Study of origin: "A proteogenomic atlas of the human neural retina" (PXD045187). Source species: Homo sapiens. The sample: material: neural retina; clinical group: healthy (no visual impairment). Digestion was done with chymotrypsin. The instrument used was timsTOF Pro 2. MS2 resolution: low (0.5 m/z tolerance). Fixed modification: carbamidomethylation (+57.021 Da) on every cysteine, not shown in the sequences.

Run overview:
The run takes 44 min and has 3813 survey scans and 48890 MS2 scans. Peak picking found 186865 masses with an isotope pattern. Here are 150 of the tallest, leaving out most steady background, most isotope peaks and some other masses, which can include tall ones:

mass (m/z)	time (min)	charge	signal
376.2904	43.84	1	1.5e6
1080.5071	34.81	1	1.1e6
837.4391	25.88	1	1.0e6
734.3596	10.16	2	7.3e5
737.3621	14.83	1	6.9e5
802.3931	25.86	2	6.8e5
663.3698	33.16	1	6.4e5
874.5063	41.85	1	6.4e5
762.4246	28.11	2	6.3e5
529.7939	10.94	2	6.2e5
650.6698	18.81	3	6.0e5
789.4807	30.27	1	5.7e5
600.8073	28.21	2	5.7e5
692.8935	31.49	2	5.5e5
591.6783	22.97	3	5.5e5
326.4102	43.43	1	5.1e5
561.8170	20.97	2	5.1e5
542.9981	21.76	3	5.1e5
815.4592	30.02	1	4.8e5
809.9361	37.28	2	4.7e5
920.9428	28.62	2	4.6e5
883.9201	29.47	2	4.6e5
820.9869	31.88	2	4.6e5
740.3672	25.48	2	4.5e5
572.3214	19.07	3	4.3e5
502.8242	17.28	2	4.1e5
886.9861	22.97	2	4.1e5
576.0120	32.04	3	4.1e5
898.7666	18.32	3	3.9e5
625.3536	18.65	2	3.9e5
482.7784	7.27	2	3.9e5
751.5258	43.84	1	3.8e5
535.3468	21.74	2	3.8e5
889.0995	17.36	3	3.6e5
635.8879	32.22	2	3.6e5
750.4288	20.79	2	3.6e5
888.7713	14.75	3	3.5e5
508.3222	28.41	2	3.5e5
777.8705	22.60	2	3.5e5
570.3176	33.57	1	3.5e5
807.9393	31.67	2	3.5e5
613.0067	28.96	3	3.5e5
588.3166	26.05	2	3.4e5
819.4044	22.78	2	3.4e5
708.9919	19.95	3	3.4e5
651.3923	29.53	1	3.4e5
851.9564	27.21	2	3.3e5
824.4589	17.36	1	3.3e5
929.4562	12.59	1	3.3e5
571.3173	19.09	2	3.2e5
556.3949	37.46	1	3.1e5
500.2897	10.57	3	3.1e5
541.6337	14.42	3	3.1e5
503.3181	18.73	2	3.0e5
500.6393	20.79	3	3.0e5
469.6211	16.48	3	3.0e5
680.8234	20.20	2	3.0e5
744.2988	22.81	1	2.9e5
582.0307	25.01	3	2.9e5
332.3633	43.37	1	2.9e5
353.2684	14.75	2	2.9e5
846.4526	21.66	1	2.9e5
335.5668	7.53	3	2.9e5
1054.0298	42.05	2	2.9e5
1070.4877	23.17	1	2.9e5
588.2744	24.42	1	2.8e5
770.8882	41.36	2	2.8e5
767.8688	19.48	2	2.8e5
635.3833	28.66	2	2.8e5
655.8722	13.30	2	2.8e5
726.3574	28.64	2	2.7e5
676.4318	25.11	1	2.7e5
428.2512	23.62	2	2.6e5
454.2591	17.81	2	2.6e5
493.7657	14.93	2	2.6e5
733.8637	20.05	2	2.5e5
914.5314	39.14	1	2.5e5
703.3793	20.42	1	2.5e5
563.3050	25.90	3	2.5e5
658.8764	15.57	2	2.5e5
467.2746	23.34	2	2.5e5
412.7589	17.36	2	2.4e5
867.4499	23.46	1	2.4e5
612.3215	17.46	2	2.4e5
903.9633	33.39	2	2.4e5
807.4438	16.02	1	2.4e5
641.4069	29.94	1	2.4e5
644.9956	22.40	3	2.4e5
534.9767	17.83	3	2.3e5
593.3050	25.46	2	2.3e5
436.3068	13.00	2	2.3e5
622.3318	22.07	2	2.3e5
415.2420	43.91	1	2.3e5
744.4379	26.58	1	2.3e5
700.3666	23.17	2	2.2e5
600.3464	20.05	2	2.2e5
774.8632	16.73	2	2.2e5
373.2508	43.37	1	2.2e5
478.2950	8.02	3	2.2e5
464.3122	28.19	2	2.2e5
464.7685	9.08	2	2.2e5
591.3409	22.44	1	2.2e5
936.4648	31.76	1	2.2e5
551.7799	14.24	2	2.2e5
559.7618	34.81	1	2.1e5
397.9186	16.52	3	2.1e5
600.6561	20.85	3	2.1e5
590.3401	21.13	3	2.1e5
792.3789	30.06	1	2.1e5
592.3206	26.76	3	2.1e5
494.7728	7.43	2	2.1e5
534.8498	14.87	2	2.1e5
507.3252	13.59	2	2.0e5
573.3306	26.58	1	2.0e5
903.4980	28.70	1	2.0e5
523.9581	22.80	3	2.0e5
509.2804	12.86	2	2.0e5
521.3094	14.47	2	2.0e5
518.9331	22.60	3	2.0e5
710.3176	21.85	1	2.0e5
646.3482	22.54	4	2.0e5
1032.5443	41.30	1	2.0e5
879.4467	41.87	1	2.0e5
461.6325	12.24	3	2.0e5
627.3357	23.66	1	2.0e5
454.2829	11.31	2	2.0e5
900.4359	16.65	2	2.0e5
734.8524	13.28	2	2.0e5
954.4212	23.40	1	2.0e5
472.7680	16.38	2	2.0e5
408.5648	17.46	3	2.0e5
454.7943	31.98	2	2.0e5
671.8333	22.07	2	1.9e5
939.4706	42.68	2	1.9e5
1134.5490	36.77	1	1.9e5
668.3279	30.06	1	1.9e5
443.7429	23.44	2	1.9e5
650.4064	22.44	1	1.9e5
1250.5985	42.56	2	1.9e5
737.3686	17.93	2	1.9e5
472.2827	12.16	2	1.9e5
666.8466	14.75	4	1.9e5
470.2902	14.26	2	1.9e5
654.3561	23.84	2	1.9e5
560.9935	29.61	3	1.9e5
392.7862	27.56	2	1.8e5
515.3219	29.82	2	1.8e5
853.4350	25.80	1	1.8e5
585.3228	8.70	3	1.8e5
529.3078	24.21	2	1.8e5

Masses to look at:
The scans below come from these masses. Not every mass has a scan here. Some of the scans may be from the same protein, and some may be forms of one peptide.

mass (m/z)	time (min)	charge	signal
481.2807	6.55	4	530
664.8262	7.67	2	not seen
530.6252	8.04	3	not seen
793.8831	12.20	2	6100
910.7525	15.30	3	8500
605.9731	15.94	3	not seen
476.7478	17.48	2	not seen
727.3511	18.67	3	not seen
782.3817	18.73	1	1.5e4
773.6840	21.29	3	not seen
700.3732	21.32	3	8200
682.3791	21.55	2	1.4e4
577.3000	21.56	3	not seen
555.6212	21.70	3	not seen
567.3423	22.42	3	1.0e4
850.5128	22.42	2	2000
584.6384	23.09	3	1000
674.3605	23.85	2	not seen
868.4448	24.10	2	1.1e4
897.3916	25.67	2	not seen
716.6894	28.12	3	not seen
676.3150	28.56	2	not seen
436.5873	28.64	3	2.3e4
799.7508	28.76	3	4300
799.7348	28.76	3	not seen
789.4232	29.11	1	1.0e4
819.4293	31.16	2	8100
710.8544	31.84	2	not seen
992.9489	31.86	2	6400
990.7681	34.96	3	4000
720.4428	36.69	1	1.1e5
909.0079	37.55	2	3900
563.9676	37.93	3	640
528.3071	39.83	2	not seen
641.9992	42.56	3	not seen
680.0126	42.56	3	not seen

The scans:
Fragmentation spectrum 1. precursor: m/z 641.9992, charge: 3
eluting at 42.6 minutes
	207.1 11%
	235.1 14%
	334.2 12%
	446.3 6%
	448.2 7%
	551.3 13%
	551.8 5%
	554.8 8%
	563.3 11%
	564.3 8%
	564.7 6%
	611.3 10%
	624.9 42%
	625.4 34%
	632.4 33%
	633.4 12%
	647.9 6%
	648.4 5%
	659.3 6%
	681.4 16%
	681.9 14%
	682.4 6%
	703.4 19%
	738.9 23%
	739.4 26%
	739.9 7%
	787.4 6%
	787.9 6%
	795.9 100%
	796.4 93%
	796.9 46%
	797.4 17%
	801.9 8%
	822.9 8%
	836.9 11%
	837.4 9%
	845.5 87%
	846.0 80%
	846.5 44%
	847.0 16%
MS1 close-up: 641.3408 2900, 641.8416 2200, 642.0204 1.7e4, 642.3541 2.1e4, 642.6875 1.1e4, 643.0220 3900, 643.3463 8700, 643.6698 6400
Explained peaks: 446.3 is y4+; 632.4 is y6+; 703.4 is y7+; 551.3 is y10++; 624.9 is y11++; 681.4 is y12++; 738.9 is y13++; 795.9 is y14++; 845.5 is y15++; 235.1 is b2+; 334.2 is b3+; 448.2 is b4+; 563.3 is b5+; 554.8 is b9++; 611.3 is b10++; 659.3 is b6-NH3+; 207.1 is a2+; 648.4 is a6+; 633.4 is y6+ 13C
Sequence: SFVNDIFERIAGEASRL
Certainty: confident, 99%
Close rivals: nothing close

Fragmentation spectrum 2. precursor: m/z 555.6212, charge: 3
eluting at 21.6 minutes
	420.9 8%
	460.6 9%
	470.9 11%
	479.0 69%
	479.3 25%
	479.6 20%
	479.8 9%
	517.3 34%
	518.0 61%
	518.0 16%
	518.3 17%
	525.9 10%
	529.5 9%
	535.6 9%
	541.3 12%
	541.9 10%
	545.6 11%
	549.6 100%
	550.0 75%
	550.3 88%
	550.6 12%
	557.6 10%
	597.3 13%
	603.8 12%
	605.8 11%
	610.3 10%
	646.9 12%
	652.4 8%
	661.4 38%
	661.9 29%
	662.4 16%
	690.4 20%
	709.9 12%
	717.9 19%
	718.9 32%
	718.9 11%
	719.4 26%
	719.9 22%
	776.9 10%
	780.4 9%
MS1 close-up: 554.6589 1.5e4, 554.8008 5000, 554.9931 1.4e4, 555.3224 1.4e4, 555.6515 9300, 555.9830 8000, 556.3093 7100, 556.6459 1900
Explained peaks: 719.4 is y6+; 517.3 is b6+; 479.0 is b15+++ or y15+++; 717.9 is b15++ or y15++; 549.6 is prec-H2O+++
Sequence: MVSAAGLSGDGKM[+15.9949]RGVL
Certainty: unlikely, 30%
Close rivals: nothing close

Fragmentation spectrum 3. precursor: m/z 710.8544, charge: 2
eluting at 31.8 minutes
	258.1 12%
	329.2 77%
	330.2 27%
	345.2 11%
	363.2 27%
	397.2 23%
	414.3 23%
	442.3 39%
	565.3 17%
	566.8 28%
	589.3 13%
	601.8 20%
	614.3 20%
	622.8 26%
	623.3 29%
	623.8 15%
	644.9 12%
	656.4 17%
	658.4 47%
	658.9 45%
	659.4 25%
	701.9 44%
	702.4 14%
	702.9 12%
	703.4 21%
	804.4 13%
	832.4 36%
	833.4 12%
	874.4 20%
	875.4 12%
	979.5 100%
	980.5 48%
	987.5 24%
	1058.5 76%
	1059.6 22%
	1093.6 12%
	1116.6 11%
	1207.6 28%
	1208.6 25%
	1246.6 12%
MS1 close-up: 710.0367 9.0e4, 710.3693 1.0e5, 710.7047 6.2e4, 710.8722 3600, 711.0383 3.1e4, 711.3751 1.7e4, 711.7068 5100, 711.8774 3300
Explained peaks: 363.2 is y4+; 703.4 is y7+; 832.4 is y8+; 979.5 is y9+; 1207.6 is y11+; 329.2 is b3+; 442.3 is b4+; 589.3 is b5+; 874.4 is b7+; 987.5 is b8+; 1058.5 is b9+; 622.8 is b11++; 658.4 is b12++; 345.2 is y4-H2O+; 414.3 is a4+; 701.9 is prec-H2O++; 833.4 is y8+ 13C; 875.4 is b7+ 13C; 980.5 is y9+ 13C; 1059.6 is b9+ 13C; 1208.6 is y11+ 13C
Sequence: VNDIFERIAGEAS
Certainty: confident, 99%
Close rivals: nothing close

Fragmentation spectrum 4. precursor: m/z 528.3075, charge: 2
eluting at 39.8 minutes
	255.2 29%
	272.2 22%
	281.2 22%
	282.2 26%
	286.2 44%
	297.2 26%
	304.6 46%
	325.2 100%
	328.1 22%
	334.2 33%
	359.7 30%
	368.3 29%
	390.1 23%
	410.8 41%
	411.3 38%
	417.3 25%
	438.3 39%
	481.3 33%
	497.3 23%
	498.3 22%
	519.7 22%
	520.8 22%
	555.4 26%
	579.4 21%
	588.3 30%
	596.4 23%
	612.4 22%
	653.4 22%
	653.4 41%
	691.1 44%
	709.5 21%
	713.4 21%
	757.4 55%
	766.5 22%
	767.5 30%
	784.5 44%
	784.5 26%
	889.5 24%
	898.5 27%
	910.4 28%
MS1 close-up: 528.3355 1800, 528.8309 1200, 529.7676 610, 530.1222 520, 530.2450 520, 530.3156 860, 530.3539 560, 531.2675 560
Explained peaks: none
Sequence: no peptide assigned

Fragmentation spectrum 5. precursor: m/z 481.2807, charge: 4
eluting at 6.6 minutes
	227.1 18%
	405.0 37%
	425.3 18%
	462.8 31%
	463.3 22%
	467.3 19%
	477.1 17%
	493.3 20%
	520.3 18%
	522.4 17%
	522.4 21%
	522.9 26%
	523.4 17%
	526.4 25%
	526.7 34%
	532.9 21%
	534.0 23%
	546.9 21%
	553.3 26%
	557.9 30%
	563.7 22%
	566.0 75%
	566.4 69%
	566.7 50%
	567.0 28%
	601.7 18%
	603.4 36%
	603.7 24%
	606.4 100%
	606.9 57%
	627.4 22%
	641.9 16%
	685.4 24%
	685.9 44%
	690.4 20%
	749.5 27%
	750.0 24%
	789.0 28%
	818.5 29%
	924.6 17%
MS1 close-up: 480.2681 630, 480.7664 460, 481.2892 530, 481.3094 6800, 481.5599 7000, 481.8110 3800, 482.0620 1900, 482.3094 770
Explained peaks: 690.4 is y7+; 818.5 is y8+; 522.4 is y10++; 557.9 is y11++; 606.4 is y12++; 641.9 is y13++; 685.4 is y14++; 749.5 is y15++; 534.0 is y16+++; 566.0 is y17+++; 227.1 is b2+; 425.3 is b4+; 553.3 is b5+; 405.0 is b8++ or y12+++; 477.1 is prec-H2O++++
Sequence: PEPTKSAPAPKKGSKKAVT
Certainty: confident, 99%
Close rivals: nothing close

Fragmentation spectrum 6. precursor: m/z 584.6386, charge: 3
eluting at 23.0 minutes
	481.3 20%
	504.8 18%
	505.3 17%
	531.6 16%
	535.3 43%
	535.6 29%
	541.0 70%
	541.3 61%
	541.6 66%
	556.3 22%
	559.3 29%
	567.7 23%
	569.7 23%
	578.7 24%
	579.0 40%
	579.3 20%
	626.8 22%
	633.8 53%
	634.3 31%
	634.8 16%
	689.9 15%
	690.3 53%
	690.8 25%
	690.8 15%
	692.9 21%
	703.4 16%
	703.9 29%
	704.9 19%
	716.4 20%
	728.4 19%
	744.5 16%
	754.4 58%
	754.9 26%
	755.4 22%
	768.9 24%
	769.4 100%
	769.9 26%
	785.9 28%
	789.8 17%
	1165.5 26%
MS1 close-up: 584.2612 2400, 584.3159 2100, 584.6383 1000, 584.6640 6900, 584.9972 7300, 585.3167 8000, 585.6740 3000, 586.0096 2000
Explained peaks: 744.5 is y6+; 768.9 is y12++; 716.4 is b6+; 504.8 is b8++; 569.7 is b9++; 633.8 is b10++; 690.3 is b11++; 754.4 is b12++; 541.0 is b13+++; 579.0 is prec-H2O+++
Sequence: SQKEDKYEEEIKIL
Certainty: confident, 99%
Close rivals: nothing close

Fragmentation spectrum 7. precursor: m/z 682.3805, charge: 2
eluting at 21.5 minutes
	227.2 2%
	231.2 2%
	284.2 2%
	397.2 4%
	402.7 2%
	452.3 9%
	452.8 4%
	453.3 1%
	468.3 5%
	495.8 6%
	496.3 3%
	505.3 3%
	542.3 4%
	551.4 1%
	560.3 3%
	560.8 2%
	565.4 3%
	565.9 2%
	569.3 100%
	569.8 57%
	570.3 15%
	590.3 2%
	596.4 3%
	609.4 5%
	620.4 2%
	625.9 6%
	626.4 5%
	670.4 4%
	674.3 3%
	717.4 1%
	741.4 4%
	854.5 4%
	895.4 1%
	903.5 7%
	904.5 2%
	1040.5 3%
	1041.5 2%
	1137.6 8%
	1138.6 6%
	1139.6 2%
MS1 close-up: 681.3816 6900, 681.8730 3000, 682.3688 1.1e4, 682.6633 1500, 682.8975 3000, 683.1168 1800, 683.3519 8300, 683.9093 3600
Explained peaks: 542.3 is y5+; 670.4 is y6+; 741.4 is y7+; 854.5 is y8+; 1040.5 is y10+; 1137.6 is y11+; 569.3 is y11++; 625.9 is y12++; 227.2 is b2+; 565.4 is b11++; 560.3 is y11-H2O++; 1041.5 is y10+ 13C; 1138.6 is y11+ 13C
Sequence: LLPGELAKHAVSE
Certainty: confident, 99%
Close rivals: nothing close

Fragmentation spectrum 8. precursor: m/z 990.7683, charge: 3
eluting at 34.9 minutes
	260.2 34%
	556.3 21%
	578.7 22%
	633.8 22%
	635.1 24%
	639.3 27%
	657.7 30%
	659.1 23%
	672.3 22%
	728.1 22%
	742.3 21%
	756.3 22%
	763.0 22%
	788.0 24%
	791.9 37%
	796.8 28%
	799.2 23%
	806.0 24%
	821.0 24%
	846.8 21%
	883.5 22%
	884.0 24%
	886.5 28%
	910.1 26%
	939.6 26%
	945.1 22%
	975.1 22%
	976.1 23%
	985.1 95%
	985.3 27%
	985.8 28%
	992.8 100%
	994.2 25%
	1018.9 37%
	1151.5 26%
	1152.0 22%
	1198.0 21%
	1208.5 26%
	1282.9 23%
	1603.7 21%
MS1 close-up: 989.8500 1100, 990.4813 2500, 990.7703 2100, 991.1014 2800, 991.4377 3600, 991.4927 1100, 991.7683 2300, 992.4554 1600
Explained peaks: 260.2 is y2+; 1018.9 is y19++; 1151.5 is y21++; 1208.5 is y22++; 806.0 is y22+++; 556.3 is b5+; 756.3 is b14++; 791.9 is b15++; 985.1 is prec-H2O+++
Sequence: [+42.0106]-ADVLDLHEAGGEDFAMDEDGDESIHKL
Certainty: probable, 90%
Close rivals: nothing close

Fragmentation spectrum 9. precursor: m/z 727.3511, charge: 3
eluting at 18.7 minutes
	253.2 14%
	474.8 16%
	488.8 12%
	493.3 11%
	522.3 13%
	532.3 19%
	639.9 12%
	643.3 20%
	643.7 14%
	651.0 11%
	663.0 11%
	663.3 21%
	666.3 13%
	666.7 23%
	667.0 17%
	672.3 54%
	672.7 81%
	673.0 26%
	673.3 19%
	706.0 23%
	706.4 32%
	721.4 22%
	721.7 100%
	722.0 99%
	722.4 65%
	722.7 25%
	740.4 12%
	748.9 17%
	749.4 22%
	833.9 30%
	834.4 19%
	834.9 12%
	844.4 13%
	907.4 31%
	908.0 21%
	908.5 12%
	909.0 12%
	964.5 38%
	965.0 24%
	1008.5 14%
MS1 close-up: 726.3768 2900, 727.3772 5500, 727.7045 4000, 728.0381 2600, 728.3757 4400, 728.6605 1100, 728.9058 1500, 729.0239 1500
Explained peaks: 253.2 is y2+; 844.4 is y16++; 493.3 is b4+; 488.8 is b9++; 532.3 is b10++; 639.9 is b12++; 748.9 is b14++; 833.9 is b16++; 907.4 is b17++; 964.5 is b18++; 672.7 is b19+++; 721.7 is prec-H2O+++
Sequence: KQVHPDTGISSKAM[+15.9949]GIM[+15.9949]NSF
Certainty: probable, 90%
Close rivals: nothing close

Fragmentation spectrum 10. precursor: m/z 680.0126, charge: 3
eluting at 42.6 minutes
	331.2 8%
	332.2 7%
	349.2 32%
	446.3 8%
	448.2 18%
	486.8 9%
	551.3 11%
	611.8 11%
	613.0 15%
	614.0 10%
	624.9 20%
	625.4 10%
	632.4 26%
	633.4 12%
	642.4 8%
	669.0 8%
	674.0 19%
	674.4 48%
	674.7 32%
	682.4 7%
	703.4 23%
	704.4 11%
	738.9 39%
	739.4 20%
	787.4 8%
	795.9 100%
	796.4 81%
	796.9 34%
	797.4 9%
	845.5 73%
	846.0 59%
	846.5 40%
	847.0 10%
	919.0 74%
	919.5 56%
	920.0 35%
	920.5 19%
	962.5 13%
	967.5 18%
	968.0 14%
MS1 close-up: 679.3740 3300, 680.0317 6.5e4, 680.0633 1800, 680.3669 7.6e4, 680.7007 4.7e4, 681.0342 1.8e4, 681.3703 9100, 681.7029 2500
Against scan 1, this peptide measures about 114.04 Da heavier. The peaks in common include scan 1's y4+, y6+, y7+, y10++, y11++, y13++, y14++ and y15++. Shifted by that mass, divided by the ion's charge: scan 1's b2+ to 349.2 (b3+ here), b3+ to 448.2 (b4+ here), b9++ to 611.8 (b10++ here).
Explained peaks: 446.3 is y4+; 632.4 is y6+; 703.4 is y7+; 486.8 is y9++; 551.3 is y10++; 624.9 is y11++; 738.9 is y13++; 795.9 is y14++; 845.5 is y15++; 919.0 is y16++; 613.0 is y16+++; 962.5 is y17++; 642.4 is y17+++; 349.2 is b3+; 448.2 is b4+; 611.8 is b10++; 331.2 is b3-H2O+; 674.4 is prec-H2O+++; 633.4 is y6+ 13C; 704.4 is y7+ 13C
Sequence: NSFVNDIFERIAGEASRL
Certainty: confident, 99%
Close rivals: nothing close

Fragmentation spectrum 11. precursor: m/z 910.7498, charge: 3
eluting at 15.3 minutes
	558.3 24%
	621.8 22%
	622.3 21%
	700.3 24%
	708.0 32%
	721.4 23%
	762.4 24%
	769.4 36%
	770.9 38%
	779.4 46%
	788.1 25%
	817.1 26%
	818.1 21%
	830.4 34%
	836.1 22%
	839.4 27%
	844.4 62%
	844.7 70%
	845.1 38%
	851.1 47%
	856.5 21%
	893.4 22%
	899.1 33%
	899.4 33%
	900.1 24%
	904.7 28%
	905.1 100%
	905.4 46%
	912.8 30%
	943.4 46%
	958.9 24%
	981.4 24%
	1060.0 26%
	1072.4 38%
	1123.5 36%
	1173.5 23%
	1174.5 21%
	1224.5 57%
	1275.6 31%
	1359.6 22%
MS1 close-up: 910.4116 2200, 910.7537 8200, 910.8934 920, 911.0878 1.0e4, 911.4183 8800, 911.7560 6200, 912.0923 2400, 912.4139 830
Explained peaks: 700.3 is y6+; 943.4 is y8+; 1072.4 is y9+; 1173.5 is y10+; 1359.6 is y12+; 981.4 is y18++; 769.4 is b7+; 856.5 is b8+; 621.8 is b12++; 779.4 is b15++; 958.9 is b18++; 1060.0 is b20++; 1123.5 is b21++; 788.1 is b22+++; 1224.5 is b23++; 817.1 is b23+++; 1275.6 is b24++; 839.4 is b8-NH3+; 905.1 is prec-H2O+++; 1174.5 is y10+ 13C
Sequence: KVDNALQSGNSQESVTEQDSKDSTY
Certainty: confident, 99%
Close rivals: nothing close

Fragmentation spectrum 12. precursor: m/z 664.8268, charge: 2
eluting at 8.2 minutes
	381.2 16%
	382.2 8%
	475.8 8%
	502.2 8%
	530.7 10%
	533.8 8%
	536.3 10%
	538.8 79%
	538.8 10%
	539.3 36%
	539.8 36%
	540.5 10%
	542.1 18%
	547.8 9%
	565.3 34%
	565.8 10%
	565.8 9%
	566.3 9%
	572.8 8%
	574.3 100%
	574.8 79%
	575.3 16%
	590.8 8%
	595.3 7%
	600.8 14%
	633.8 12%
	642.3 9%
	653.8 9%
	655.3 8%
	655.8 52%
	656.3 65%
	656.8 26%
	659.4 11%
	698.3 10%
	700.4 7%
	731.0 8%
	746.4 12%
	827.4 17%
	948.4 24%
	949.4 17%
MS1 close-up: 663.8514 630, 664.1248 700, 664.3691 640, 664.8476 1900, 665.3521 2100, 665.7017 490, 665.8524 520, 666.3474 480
Explained peaks: 381.2 is y3+; 698.3 is y6+; 827.4 is y7+; 600.8 is y11++; 502.2 is b5+; 746.4 is b7+; 948.4 is b9+; 538.8 is b10++; 574.3 is b11++; 565.3 is y5-H2O+; 655.8 is prec-H2O++; 949.4 is b9+ 13C
Sequence: KGTSKEDAMKAY
Certainty: confident, 99%
Close rivals: nothing close

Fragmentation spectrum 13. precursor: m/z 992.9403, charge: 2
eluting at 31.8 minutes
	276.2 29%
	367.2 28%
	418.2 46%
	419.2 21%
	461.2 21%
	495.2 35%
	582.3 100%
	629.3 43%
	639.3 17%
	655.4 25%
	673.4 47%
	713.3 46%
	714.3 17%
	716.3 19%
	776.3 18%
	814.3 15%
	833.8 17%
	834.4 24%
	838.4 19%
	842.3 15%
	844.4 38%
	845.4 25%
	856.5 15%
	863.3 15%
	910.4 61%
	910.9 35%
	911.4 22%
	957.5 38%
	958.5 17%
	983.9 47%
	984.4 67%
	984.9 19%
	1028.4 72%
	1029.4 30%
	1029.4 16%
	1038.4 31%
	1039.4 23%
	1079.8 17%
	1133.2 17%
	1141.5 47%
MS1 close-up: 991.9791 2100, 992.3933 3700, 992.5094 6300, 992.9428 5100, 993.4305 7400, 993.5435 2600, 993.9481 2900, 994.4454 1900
Explained peaks: 367.2 is y3+; 495.2 is y4+; 582.3 is y5+; 713.3 is y6+; 842.3 is y7+; 1028.4 is y9+; 1141.5 is y10+; 418.2 is b4+; 629.3 is b6+; 716.3 is b7+; 844.4 is b8+; 957.5 is b9+; 984.4 is prec-H2O++; 714.3 is y6+ 13C; 845.4 is b8+ 13C; 958.5 is b9+ 13C; 1029.4 is y9+ 13C
Sequence: AAFQPNSQIGEEMSQNSF
Certainty: confident, 99%
Close rivals: nothing close

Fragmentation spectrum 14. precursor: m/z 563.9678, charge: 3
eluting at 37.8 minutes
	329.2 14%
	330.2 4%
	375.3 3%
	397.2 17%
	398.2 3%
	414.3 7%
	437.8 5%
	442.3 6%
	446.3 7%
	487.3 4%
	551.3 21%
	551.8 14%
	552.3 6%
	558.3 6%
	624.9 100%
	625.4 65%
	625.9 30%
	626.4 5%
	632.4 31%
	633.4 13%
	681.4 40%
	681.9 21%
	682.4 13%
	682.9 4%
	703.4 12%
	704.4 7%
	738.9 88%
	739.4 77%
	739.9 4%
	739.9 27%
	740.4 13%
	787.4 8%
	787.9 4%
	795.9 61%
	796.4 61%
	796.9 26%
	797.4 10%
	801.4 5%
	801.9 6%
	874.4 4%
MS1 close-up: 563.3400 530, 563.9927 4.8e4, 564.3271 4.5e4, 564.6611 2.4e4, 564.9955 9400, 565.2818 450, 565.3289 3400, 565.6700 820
Compared with scan 1, this peptide measures about 234.09 Da lighter. The peaks in common include scan 1's y4+, y6+, y7+, y10++, y11++, y12++, y13++ and y14++. Moved by the same mass, divided by the ion's charge: that scan's b5+ to 329.2 (b3+ here), b9++ to 437.8 (b7++ here).
Explained peaks: 375.3 is y3+; 446.3 is y4+; 632.4 is y6+; 703.4 is y7+; 551.3 is y10++; 624.9 is y11++; 681.4 is y12++; 738.9 is y13++; 795.9 is y14++; 329.2 is b3+; 442.3 is b4+; 874.4 is b7+; 437.8 is b7++; 414.3 is a4+; 633.4 is y6+ 13C; 704.4 is y7+ 13C
Sequence: VNDIFERIAGEASRL
Certainty: confident, 99%
Close rivals: nothing close

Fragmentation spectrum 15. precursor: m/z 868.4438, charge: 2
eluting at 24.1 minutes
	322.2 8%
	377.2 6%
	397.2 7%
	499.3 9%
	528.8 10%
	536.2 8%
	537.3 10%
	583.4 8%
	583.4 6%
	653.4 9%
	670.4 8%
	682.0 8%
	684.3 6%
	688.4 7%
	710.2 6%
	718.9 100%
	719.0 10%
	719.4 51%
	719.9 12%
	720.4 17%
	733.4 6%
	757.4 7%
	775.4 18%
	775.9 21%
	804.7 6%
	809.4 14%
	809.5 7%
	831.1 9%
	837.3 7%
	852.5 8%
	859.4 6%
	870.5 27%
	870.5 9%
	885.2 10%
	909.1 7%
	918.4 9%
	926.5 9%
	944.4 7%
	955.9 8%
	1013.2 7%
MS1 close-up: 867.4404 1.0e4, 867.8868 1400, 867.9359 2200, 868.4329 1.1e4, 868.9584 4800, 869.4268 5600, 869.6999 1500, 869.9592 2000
Explained peaks: 322.2 is y2+; 537.3 is y4+; 852.5 is y7+; 670.4 is y12++; 718.9 is y13++; 775.4 is y14++; 397.2 is b4+; 583.4 is b6+; 684.3 is b7+; 733.4 is y6-H2O+; 831.1 is y15-H2O++; 859.4 is prec-H2O++
Sequence: GELPEGTSITVDSKRF
Certainty: confident, 99%
Close rivals: nothing close

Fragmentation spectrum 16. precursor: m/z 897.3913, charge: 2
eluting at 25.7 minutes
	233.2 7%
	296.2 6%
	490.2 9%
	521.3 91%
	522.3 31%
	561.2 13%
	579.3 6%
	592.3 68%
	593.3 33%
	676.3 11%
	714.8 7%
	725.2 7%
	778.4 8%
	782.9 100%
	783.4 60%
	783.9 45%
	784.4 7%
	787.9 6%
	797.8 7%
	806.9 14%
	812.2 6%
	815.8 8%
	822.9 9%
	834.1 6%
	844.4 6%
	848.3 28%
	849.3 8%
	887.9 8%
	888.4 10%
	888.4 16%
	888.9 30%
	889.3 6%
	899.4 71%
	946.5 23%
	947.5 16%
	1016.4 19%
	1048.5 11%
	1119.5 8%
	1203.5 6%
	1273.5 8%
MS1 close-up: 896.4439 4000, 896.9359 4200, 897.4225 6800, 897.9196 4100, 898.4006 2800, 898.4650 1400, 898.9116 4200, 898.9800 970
Explained peaks: 296.2 is y2+; 521.3 is y4+; 592.3 is y5+; 778.4 is y6+; 946.5 is y8+; 782.9 is y14++; 490.2 is b4+; 561.2 is b5+; 676.3 is b6+; 848.3 is b8+; 1016.4 is b10+; 1273.5 is b12+; 806.9 is b15++; 888.4 is prec-H2O++; 522.3 is y4+ 13C; 593.3 is y5+ 13C; 947.5 is y8+ 13C
Sequence: NDPYADGDPAWAPKNY
Certainty: confident, 99%
Close rivals: nothing close

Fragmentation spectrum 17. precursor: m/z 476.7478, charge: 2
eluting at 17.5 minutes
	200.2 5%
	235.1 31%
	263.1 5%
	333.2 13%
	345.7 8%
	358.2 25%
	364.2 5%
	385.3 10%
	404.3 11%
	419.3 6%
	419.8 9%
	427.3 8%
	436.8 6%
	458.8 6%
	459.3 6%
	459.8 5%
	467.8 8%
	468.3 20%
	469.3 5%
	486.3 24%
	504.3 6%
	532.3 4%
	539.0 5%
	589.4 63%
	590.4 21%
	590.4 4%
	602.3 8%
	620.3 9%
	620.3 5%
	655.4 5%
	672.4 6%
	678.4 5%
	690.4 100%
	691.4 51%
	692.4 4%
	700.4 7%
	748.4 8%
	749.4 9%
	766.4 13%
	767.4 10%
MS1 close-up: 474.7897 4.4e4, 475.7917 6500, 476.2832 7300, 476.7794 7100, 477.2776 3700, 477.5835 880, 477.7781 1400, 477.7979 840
Explained peaks: 333.2 is y2+; 404.3 is y3+; 589.4 is y5+; 690.4 is y6+; 345.7 is y6++; 419.3 is y7++; 263.1 is b2+; 364.2 is b3+; 620.3 is b6+; 748.4 is b7+; 672.4 is y6-H2O+; 602.3 is b6-H2O+; 235.1 is a2+; 467.8 is prec-H2O++; 590.4 is y5+ 13C; 691.4 is y6+ 13C
Sequence: DFTGKAKW
Certainty: confident, 99%
Close rivals: nothing close

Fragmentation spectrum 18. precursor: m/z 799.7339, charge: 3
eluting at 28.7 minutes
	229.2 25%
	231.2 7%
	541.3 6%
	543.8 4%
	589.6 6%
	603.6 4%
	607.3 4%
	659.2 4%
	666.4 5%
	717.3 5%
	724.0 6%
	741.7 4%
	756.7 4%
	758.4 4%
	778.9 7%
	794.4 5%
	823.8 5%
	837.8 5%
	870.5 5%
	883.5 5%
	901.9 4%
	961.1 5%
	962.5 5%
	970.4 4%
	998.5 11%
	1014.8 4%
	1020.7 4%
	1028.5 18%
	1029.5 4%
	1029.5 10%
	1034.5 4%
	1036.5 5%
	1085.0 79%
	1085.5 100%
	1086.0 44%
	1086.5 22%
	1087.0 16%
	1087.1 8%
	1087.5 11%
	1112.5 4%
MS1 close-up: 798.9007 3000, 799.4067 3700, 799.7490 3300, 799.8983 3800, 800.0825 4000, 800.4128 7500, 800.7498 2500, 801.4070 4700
Explained peaks: 229.2 is y2+; 883.5 is y8+; 1028.5 is b20++; 1085.5 is b21++
Sequence: SSPSDTKAESPAEKVPEESVLPL
Certainty: probable, 90%
Close rivals: nothing close

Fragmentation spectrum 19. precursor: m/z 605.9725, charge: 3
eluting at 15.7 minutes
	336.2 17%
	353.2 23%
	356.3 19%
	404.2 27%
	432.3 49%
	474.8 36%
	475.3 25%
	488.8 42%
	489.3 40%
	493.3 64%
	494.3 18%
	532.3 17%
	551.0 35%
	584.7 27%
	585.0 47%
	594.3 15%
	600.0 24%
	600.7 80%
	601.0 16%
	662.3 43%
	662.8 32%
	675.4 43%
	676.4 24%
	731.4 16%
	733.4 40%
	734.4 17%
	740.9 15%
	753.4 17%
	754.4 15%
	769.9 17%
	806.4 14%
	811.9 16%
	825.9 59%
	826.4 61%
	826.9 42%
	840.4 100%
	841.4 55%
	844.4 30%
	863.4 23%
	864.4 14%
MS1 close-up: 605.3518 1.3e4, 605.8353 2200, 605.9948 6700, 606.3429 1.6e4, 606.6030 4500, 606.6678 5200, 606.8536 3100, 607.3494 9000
Relative to scan 9, this peptide measures about 364.14 Da lighter. Shared peaks include scan 9's b4+, b9++ and b10++. Moved by the same mass, divided by the ion's charge: that scan's y16++ to 662.3 (y13++ here).
Explained peaks: 336.2 is y3+; 753.4 is y7+; 840.4 is y8+; 662.3 is y13++; 844.4 is y16++; 356.3 is b3+; 493.3 is b4+; 353.2 is b6++; 806.4 is b7+; 863.4 is b8+; 432.3 is b8++; 488.8 is b9++; 532.3 is b10++; 675.4 is b13++; 740.9 is b14++; 825.9 is b16++; 475.3 is b4-H2O+; 600.0 is prec-H2O+++; 494.3 is b4+ 13C; 841.4 is y8+ 13C; 864.4 is b8+ 13C
Sequence: KQVHPDTGISSKAMGIM[+15.9949]
Certainty: probable, 95%
Close rivals: nothing close

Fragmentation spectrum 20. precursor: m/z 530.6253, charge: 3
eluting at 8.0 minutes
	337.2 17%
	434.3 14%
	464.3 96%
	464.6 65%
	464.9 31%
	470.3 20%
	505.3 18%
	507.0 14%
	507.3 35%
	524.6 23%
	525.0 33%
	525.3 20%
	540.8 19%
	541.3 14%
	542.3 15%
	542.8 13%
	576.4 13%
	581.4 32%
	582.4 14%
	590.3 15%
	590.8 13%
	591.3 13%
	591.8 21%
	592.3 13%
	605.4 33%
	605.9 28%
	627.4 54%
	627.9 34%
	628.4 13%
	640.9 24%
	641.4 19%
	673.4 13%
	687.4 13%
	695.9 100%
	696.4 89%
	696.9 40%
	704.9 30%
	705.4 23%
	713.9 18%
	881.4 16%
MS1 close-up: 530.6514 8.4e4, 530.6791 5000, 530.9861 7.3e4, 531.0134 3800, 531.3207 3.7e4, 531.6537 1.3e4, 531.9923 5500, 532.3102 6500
Explained peaks: 581.4 is y5+; 434.3 is y8++; 542.3 is y10++; 591.8 is y11++; 627.4 is y12++; 695.9 is y13++; 464.3 is y13+++; 337.2 is b3+; 507.3 is b5+; 881.4 is b9+; 505.3 is b10++; 540.8 is b11++; 590.3 is b12++; 640.9 is b13++; 704.9 is b14++; 576.4 is b6-H2O+; 525.0 is prec-H2O+++; 582.4 is y5+ 13C
Sequence: AKHAVSEGTKAVTKY
Certainty: confident, 99%
Close rivals: nothing close

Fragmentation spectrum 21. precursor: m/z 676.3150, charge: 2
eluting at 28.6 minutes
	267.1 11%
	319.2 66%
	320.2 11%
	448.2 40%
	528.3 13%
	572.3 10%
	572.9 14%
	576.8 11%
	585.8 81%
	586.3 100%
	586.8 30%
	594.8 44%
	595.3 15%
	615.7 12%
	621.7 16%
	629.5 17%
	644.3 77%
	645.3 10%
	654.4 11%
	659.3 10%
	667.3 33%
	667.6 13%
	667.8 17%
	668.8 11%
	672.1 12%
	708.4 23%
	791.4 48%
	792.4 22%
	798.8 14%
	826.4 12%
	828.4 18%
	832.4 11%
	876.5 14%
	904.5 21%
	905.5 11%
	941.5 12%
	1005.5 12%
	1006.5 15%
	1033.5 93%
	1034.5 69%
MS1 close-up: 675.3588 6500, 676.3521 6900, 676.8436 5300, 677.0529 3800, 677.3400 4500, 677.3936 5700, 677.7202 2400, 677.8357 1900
Explained peaks: 319.2 is y2+; 448.2 is y3+; 708.4 is y5+; 644.3 is b6+; 791.4 is b7+; 904.5 is b8+; 1033.5 is b9+; 585.8 is b10++; 876.5 is a8+; 1005.5 is a9+; 667.3 is prec-H2O++; 645.3 is b6+ 13C; 792.4 is b7+ 13C; 905.5 is b8+ 13C; 1034.5 is b9+ 13C
Sequence: RDSLGDFIEHY
Certainty: confident, 99%
Close rivals: nothing close

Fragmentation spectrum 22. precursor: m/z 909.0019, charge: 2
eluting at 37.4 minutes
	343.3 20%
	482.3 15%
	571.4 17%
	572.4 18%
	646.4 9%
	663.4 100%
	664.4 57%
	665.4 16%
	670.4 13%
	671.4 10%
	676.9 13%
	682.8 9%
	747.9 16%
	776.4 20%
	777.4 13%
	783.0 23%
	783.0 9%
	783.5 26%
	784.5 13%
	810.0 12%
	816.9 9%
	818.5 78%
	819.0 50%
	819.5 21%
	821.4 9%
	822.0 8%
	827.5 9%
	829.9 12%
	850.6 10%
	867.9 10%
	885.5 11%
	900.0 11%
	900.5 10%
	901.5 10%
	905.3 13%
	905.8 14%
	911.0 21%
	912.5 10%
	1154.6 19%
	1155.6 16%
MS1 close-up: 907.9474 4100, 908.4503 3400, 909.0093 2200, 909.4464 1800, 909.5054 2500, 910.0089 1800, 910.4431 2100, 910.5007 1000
Explained peaks: 663.4 is y6+; 776.4 is y7+; 343.3 is b3+; 571.4 is b5+; 670.4 is b6+; 783.5 is b7+; 912.5 is b8+; 1154.6 is b10+; 783.0 is b14++; 818.5 is b15++; 646.4 is y6-NH3+; 900.0 is prec-H2O++; 664.4 is y6+ 13C; 784.5 is b7+ 13C; 1155.6 is b10+ 13C
Sequence: TKILDVLEEIPKNAAY
Certainty: confident, 99%
Close rivals: nothing close

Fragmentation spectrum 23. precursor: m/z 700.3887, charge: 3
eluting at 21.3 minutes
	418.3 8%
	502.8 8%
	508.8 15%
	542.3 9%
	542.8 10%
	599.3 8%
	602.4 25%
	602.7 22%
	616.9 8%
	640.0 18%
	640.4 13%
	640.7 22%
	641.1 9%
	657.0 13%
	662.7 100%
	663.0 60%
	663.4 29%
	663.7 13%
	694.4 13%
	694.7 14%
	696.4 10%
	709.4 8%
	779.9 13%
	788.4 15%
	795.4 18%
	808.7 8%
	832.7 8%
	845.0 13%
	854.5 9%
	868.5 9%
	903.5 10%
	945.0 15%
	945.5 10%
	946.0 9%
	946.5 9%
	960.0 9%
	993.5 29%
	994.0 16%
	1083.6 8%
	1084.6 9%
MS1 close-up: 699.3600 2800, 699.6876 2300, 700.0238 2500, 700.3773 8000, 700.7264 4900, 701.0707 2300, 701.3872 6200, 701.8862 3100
Explained peaks: 1083.6 is y10+; 542.3 is y10++; 945.0 is y18++; 993.5 is y19++; 662.7 is y19+++; 508.8 is b10++; 616.9 is b12++; 845.0 is b17++; 795.4 is y15++ or b16++; 694.7 is prec-H2O+++
Sequence: LPGELAKHAVSEGTKAVTKY
Certainty: probable, 90%
Close rivals: nothing close

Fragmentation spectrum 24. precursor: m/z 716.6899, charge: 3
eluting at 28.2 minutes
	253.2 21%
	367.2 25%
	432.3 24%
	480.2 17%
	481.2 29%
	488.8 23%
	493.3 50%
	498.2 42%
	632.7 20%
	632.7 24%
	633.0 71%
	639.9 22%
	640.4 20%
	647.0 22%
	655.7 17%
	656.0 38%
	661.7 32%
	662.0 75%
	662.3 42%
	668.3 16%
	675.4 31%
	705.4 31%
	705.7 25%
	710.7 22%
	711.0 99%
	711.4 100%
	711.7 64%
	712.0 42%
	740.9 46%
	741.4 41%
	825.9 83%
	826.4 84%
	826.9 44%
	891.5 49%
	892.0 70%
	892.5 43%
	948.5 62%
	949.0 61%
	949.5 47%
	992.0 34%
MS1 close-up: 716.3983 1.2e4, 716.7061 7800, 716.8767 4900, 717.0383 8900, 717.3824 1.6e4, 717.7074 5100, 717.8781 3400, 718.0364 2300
Against scan 9, this peptide measures about 31.98 Da lighter. Recurring here: scan 9's b4+, b9++, b12++ and y2+. Shifted by that mass, divided by the ion's charge: scan 9's b17++ to 891.5, b18++ to 948.5, b19+++ to 662.0.
Explained peaks: 253.2 is y2+; 367.2 is y3+; 498.2 is y4+; 668.3 is y6+; 493.3 is b4+; 705.4 is b6+; 432.3 is b8++; 488.8 is b9++; 639.9 is b12++; 675.4 is b13++; 740.9 is b14++; 825.9 is b16++; 891.5 is b17++; 948.5 is b18++; 633.0 is b18+++; 992.0 is b19++; 662.0 is b19+++; 480.2 is y4-H2O+; 481.2 is y4-NH3+; 711.0 is prec-H2O+++
Sequence: KQVHPDTGISSKAMGIMNSF
Certainty: confident, 99%
Close rivals: nothing close

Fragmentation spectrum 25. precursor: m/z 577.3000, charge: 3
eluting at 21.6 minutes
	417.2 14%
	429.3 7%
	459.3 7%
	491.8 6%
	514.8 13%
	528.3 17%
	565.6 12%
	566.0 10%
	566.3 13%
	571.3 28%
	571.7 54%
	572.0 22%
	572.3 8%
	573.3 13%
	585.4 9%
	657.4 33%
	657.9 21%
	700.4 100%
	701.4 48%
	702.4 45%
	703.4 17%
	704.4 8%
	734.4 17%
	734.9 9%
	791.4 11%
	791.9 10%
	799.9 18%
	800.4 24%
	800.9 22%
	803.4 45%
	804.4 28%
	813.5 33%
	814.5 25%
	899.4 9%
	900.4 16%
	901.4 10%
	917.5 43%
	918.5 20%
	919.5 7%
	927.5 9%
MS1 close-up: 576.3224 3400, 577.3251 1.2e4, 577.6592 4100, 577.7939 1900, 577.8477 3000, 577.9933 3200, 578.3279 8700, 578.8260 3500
Explained peaks: 417.2 is y4+; 573.3 is y5+; 803.4 is y7+; 917.5 is y8+; 459.3 is y8++; 429.3 is b4+; 528.3 is b5+; 585.4 is b6+; 700.4 is b7+; 813.5 is b8+; 927.5 is b9+; 514.8 is b10++; 657.4 is b12++; 734.4 is b14++; 799.9 is b15++; 900.4 is y8-NH3+; 571.7 is prec-H2O+++; 701.4 is b7+ 13C; 804.4 is y7+ 13C; 901.4 is y8-NH3+ 13C; 918.5 is y8+ 13C
Sequence: KQATVGDINTERPGML
Certainty: confident, 99%
Close rivals: nothing close

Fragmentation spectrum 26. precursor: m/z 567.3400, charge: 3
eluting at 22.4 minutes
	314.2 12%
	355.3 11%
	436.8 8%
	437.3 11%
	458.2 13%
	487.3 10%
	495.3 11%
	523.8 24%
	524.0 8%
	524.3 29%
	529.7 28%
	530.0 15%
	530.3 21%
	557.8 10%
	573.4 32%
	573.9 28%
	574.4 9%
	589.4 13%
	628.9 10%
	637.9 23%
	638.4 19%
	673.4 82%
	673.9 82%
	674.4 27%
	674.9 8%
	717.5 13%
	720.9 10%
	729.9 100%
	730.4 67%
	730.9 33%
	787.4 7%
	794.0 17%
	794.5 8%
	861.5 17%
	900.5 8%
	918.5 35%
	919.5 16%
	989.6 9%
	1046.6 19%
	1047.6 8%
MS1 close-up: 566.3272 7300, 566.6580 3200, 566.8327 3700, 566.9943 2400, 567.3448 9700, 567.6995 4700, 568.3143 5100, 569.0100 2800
Explained peaks: 589.4 is y5+; 717.5 is y6+; 861.5 is y8+; 918.5 is y9+; 989.6 is y10+; 495.3 is y10++; 1046.6 is y11+; 573.4 is y12++; 637.9 is y13++; 673.4 is y14++; 729.9 is y15++; 794.0 is y16++; 529.7 is y16+++; 355.3 is b3+; 787.4 is y7-NH3+; 900.5 is y9-H2O+; 628.9 is y13-H2O++; 720.9 is y15-H2O++; 523.8 is y11++ or b16+++; 919.5 is y9+ 13C; 1047.6 is y11+ 13C
Sequence: LKIAEVGAGGSKSRLTL
Certainty: confident, 99%
Close rivals: nothing close

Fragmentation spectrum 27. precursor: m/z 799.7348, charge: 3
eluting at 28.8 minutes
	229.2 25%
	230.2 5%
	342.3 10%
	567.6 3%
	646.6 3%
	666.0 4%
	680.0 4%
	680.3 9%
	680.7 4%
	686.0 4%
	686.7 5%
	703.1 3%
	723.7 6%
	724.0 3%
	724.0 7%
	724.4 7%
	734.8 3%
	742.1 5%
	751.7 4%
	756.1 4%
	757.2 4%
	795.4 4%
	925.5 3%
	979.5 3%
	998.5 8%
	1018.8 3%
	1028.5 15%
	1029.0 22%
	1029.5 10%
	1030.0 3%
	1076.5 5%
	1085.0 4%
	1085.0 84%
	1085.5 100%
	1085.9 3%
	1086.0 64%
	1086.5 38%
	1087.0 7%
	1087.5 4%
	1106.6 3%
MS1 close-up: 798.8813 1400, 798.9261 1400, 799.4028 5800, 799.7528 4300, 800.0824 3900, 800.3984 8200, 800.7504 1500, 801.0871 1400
The same precursor as scan 18 and at about the same time. Recurring here: that scan's b20++, b21++ and y2+.
Explained peaks: 229.2 is y2+; 342.3 is y3+; 1029.0 is b20++; 1085.5 is b21++; 680.3 is y19+++ or b20-H2O+++
Sequence: SSPSDTKAESPAEKVPEESVLPL
Certainty: possible, 60%
Close rivals: nothing close

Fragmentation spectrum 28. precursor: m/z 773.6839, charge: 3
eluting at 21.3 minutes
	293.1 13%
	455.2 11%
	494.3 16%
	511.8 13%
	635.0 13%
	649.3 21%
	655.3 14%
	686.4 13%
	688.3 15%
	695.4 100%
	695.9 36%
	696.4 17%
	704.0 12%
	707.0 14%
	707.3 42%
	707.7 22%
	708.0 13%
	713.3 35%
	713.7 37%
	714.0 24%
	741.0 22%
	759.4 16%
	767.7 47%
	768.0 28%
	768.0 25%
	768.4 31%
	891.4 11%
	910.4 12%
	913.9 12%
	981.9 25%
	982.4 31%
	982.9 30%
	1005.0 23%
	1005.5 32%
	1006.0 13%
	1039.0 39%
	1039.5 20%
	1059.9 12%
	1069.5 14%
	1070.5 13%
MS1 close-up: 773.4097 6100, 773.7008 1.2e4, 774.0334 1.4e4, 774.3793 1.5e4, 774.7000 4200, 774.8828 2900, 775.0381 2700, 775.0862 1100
Explained peaks: 455.2 is y7++; 511.8 is y8++; 982.4 is y16++; 655.3 is y16+++; 688.3 is y17+++; 1059.9 is y18++; 707.3 is y18+++; 741.0 is y19+++; 494.3 is b5+; 649.3 is b12++; 1005.5 is b18++; 1069.5 is b19++; 713.7 is b19+++; 293.1 is y2-H2O+; 891.4 is y7-H2O+; 767.7 is prec-H2O+++
Sequence: VTGVHEEATEEDIHDKFAEY
Certainty: probable, 90%
Close rivals: nothing close

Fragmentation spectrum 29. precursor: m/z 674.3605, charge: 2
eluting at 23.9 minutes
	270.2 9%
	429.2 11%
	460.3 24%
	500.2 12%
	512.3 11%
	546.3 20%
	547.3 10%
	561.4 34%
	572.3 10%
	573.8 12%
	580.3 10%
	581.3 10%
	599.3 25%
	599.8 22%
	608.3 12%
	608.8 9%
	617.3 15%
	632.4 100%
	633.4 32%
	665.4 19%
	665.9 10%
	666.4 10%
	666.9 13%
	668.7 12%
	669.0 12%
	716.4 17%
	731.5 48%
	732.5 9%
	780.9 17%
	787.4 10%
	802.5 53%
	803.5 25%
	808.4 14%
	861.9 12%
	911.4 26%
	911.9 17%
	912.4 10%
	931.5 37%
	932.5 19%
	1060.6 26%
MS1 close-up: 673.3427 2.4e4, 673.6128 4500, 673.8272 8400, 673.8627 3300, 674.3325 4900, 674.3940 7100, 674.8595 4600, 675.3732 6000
Explained peaks: 460.3 is y4+; 561.4 is y5+; 632.4 is y6+; 731.5 is y7+; 802.5 is y8+; 931.5 is y9+; 1060.6 is y10+; 580.3 is y11++; 546.3 is b5+; 617.3 is b6+; 716.4 is b7+; 787.4 is b8+; 608.8 is b12++; 270.2 is b3-H2O+; 599.3 is b6-H2O+; 665.4 is prec-H2O++; 633.4 is y6+ 13C; 732.5 is y7+ 13C; 803.5 is y8+ 13C; 932.5 is y9+ 13C
Sequence: STVEEAVATRTAL
Certainty: confident, 99%
Close rivals: nothing close

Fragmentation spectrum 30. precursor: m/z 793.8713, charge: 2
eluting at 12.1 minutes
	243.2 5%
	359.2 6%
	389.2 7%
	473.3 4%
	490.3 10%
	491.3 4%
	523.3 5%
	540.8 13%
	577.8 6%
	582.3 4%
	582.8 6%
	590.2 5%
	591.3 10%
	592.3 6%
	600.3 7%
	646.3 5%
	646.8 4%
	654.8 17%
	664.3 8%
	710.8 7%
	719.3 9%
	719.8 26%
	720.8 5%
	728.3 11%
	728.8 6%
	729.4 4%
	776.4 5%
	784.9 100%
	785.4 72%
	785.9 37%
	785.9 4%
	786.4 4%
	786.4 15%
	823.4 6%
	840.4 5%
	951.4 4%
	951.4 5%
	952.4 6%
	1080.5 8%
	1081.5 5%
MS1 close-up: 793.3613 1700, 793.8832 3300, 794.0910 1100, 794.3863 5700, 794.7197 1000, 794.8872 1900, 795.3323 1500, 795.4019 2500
Explained peaks: 389.2 is y3+; 490.3 is y4+; 840.4 is b9+; 728.3 is b14++; 243.2 is y2-H2O+; 473.3 is y4-NH3+; 523.3 is b5-NH3+; 823.4 is b9-NH3+; 951.4 is b10-NH3+; 1080.5 is b11-NH3+; 654.8 is b13-H2O++; 719.3 is b14-H2O++; 784.9 is prec-H2O++; 491.3 is y4+ 13C; 1081.5 is b11-NH3+ 13C
Sequence: QPASRGGGEQETQEL
Certainty: confident, 99%
Close rivals: nothing close

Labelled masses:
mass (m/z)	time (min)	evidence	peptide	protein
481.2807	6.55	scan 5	PEPTKSAPAPKKGSKKAVT	H2BC5
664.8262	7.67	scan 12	KGTSKEDAMKAY	DBI
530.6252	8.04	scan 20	AKHAVSEGTKAVTKY	H2BC5 (or a close relative)
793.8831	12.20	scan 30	QPASRGGGEQETQEL	PURB
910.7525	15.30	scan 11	KVDNALQSGNSQESVTEQDSKDSTY	IGKC (or a close relative)
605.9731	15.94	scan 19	KQVHPDTGISSKAMGIM[+15.9949]	H2BC5 (or a close relative)
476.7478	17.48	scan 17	DFTGKAKW	DBI
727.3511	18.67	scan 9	KQVHPDTGISSKAM[+15.9949]GIM[+15.9949]NSF	H2BC5 (or a close relative)
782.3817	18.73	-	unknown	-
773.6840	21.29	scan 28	VTGVHEEATEEDIHDKFAEY	RBM8A
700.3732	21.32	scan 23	LPGELAKHAVSEGTKAVTKY	H2BC5 (or a close relative)
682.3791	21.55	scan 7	LLPGELAKHAVSE	H2BC5 (or a close relative)
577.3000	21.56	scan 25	KQATVGDINTERPGML	DBI
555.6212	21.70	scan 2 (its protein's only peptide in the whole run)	MVSAAGLSGDGKM[+15.9949]RGVL (only a guess)	PRSS54, if the peptide is right (rests on one peptide)
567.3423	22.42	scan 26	LKIAEVGAGGSKSRLTL	PURB
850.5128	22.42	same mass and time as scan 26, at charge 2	LKIAEVGAGGSKSRLTL	PURB
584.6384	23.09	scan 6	SQKEDKYEEEIKIL	TPM3
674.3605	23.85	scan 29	STVEEAVATRTAL	ACIN1
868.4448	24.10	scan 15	GELPEGTSITVDSKRF	PURB
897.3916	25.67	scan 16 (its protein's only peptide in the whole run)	NDPYADGDPAWAPKNY	ABI1 (rests on one peptide)
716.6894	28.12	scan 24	KQVHPDTGISSKAMGIMNSF	H2BC5 (or a close relative)
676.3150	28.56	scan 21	RDSLGDFIEHY	PURB
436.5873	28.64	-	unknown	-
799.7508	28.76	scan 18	SSPSDTKAESPAEKVPEESVLPL	ACIN1
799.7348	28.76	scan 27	SSPSDTKAESPAEKVPEESVLPL (uncertain)	ACIN1, if the peptide is right
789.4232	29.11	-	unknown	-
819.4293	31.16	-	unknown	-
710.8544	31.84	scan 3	VNDIFERIAGEAS	H2BC5 (or a close relative)
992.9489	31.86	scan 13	AAFQPNSQIGEEMSQNSF	ACIN1
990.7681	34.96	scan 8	[+42.0106]-ADVLDLHEAGGEDFAMDEDGDESIHKL	RBM8A
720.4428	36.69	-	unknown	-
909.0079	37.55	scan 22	TKILDVLEEIPKNAAY	NDUFA5
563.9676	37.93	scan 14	VNDIFERIAGEASRL	H2BC5 (or a close relative)
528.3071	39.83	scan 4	unknown	-
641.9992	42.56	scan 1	SFVNDIFERIAGEASRL	H2BC5 (or a close relative)
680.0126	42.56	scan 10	NSFVNDIFERIAGEASRL	H2BC5 (or a close relative)

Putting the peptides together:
- Scans 1, 3, 5, 7, 9, 10, 14, 19, 20, 23 and 24: 10 peptides of Histone H2B type 1-D (H2BC5, P58876). These scans cover residues 2-20, 47-81 and 102-122 of its 126 residues. 9 of the peptides could also come from a close relative.
- Scans 8 and 28: 2 peptides of RNA-binding protein 8A (RBM8A, Q9Y5S9). These scans cover residues 2-28 and 77-96 of its 174 residues.
- Scans 12, 17 and 25: 3 peptides of Acyl-CoA-binding protein (DBI, P07108). These scans cover residues 33-56 and 63-74 of its 87 residues.
- Scans 13, 18 and 29: 3 peptides of Apoptotic chromatin condensation inducer in the nucleus (ACIN1, Q9UKV3). These scans cover residues 119-136, 481-503 and 1057-1069 of its 1341 residues. Scan 27 may belong here too.
- Scans 15, 21, 26 and 30: 4 peptides of Transcriptional regulator protein Pur-beta (PURB, Q96QR8). These scans cover residues 20-34, 59-75, 84-94 and 217-232 of its 312 residues.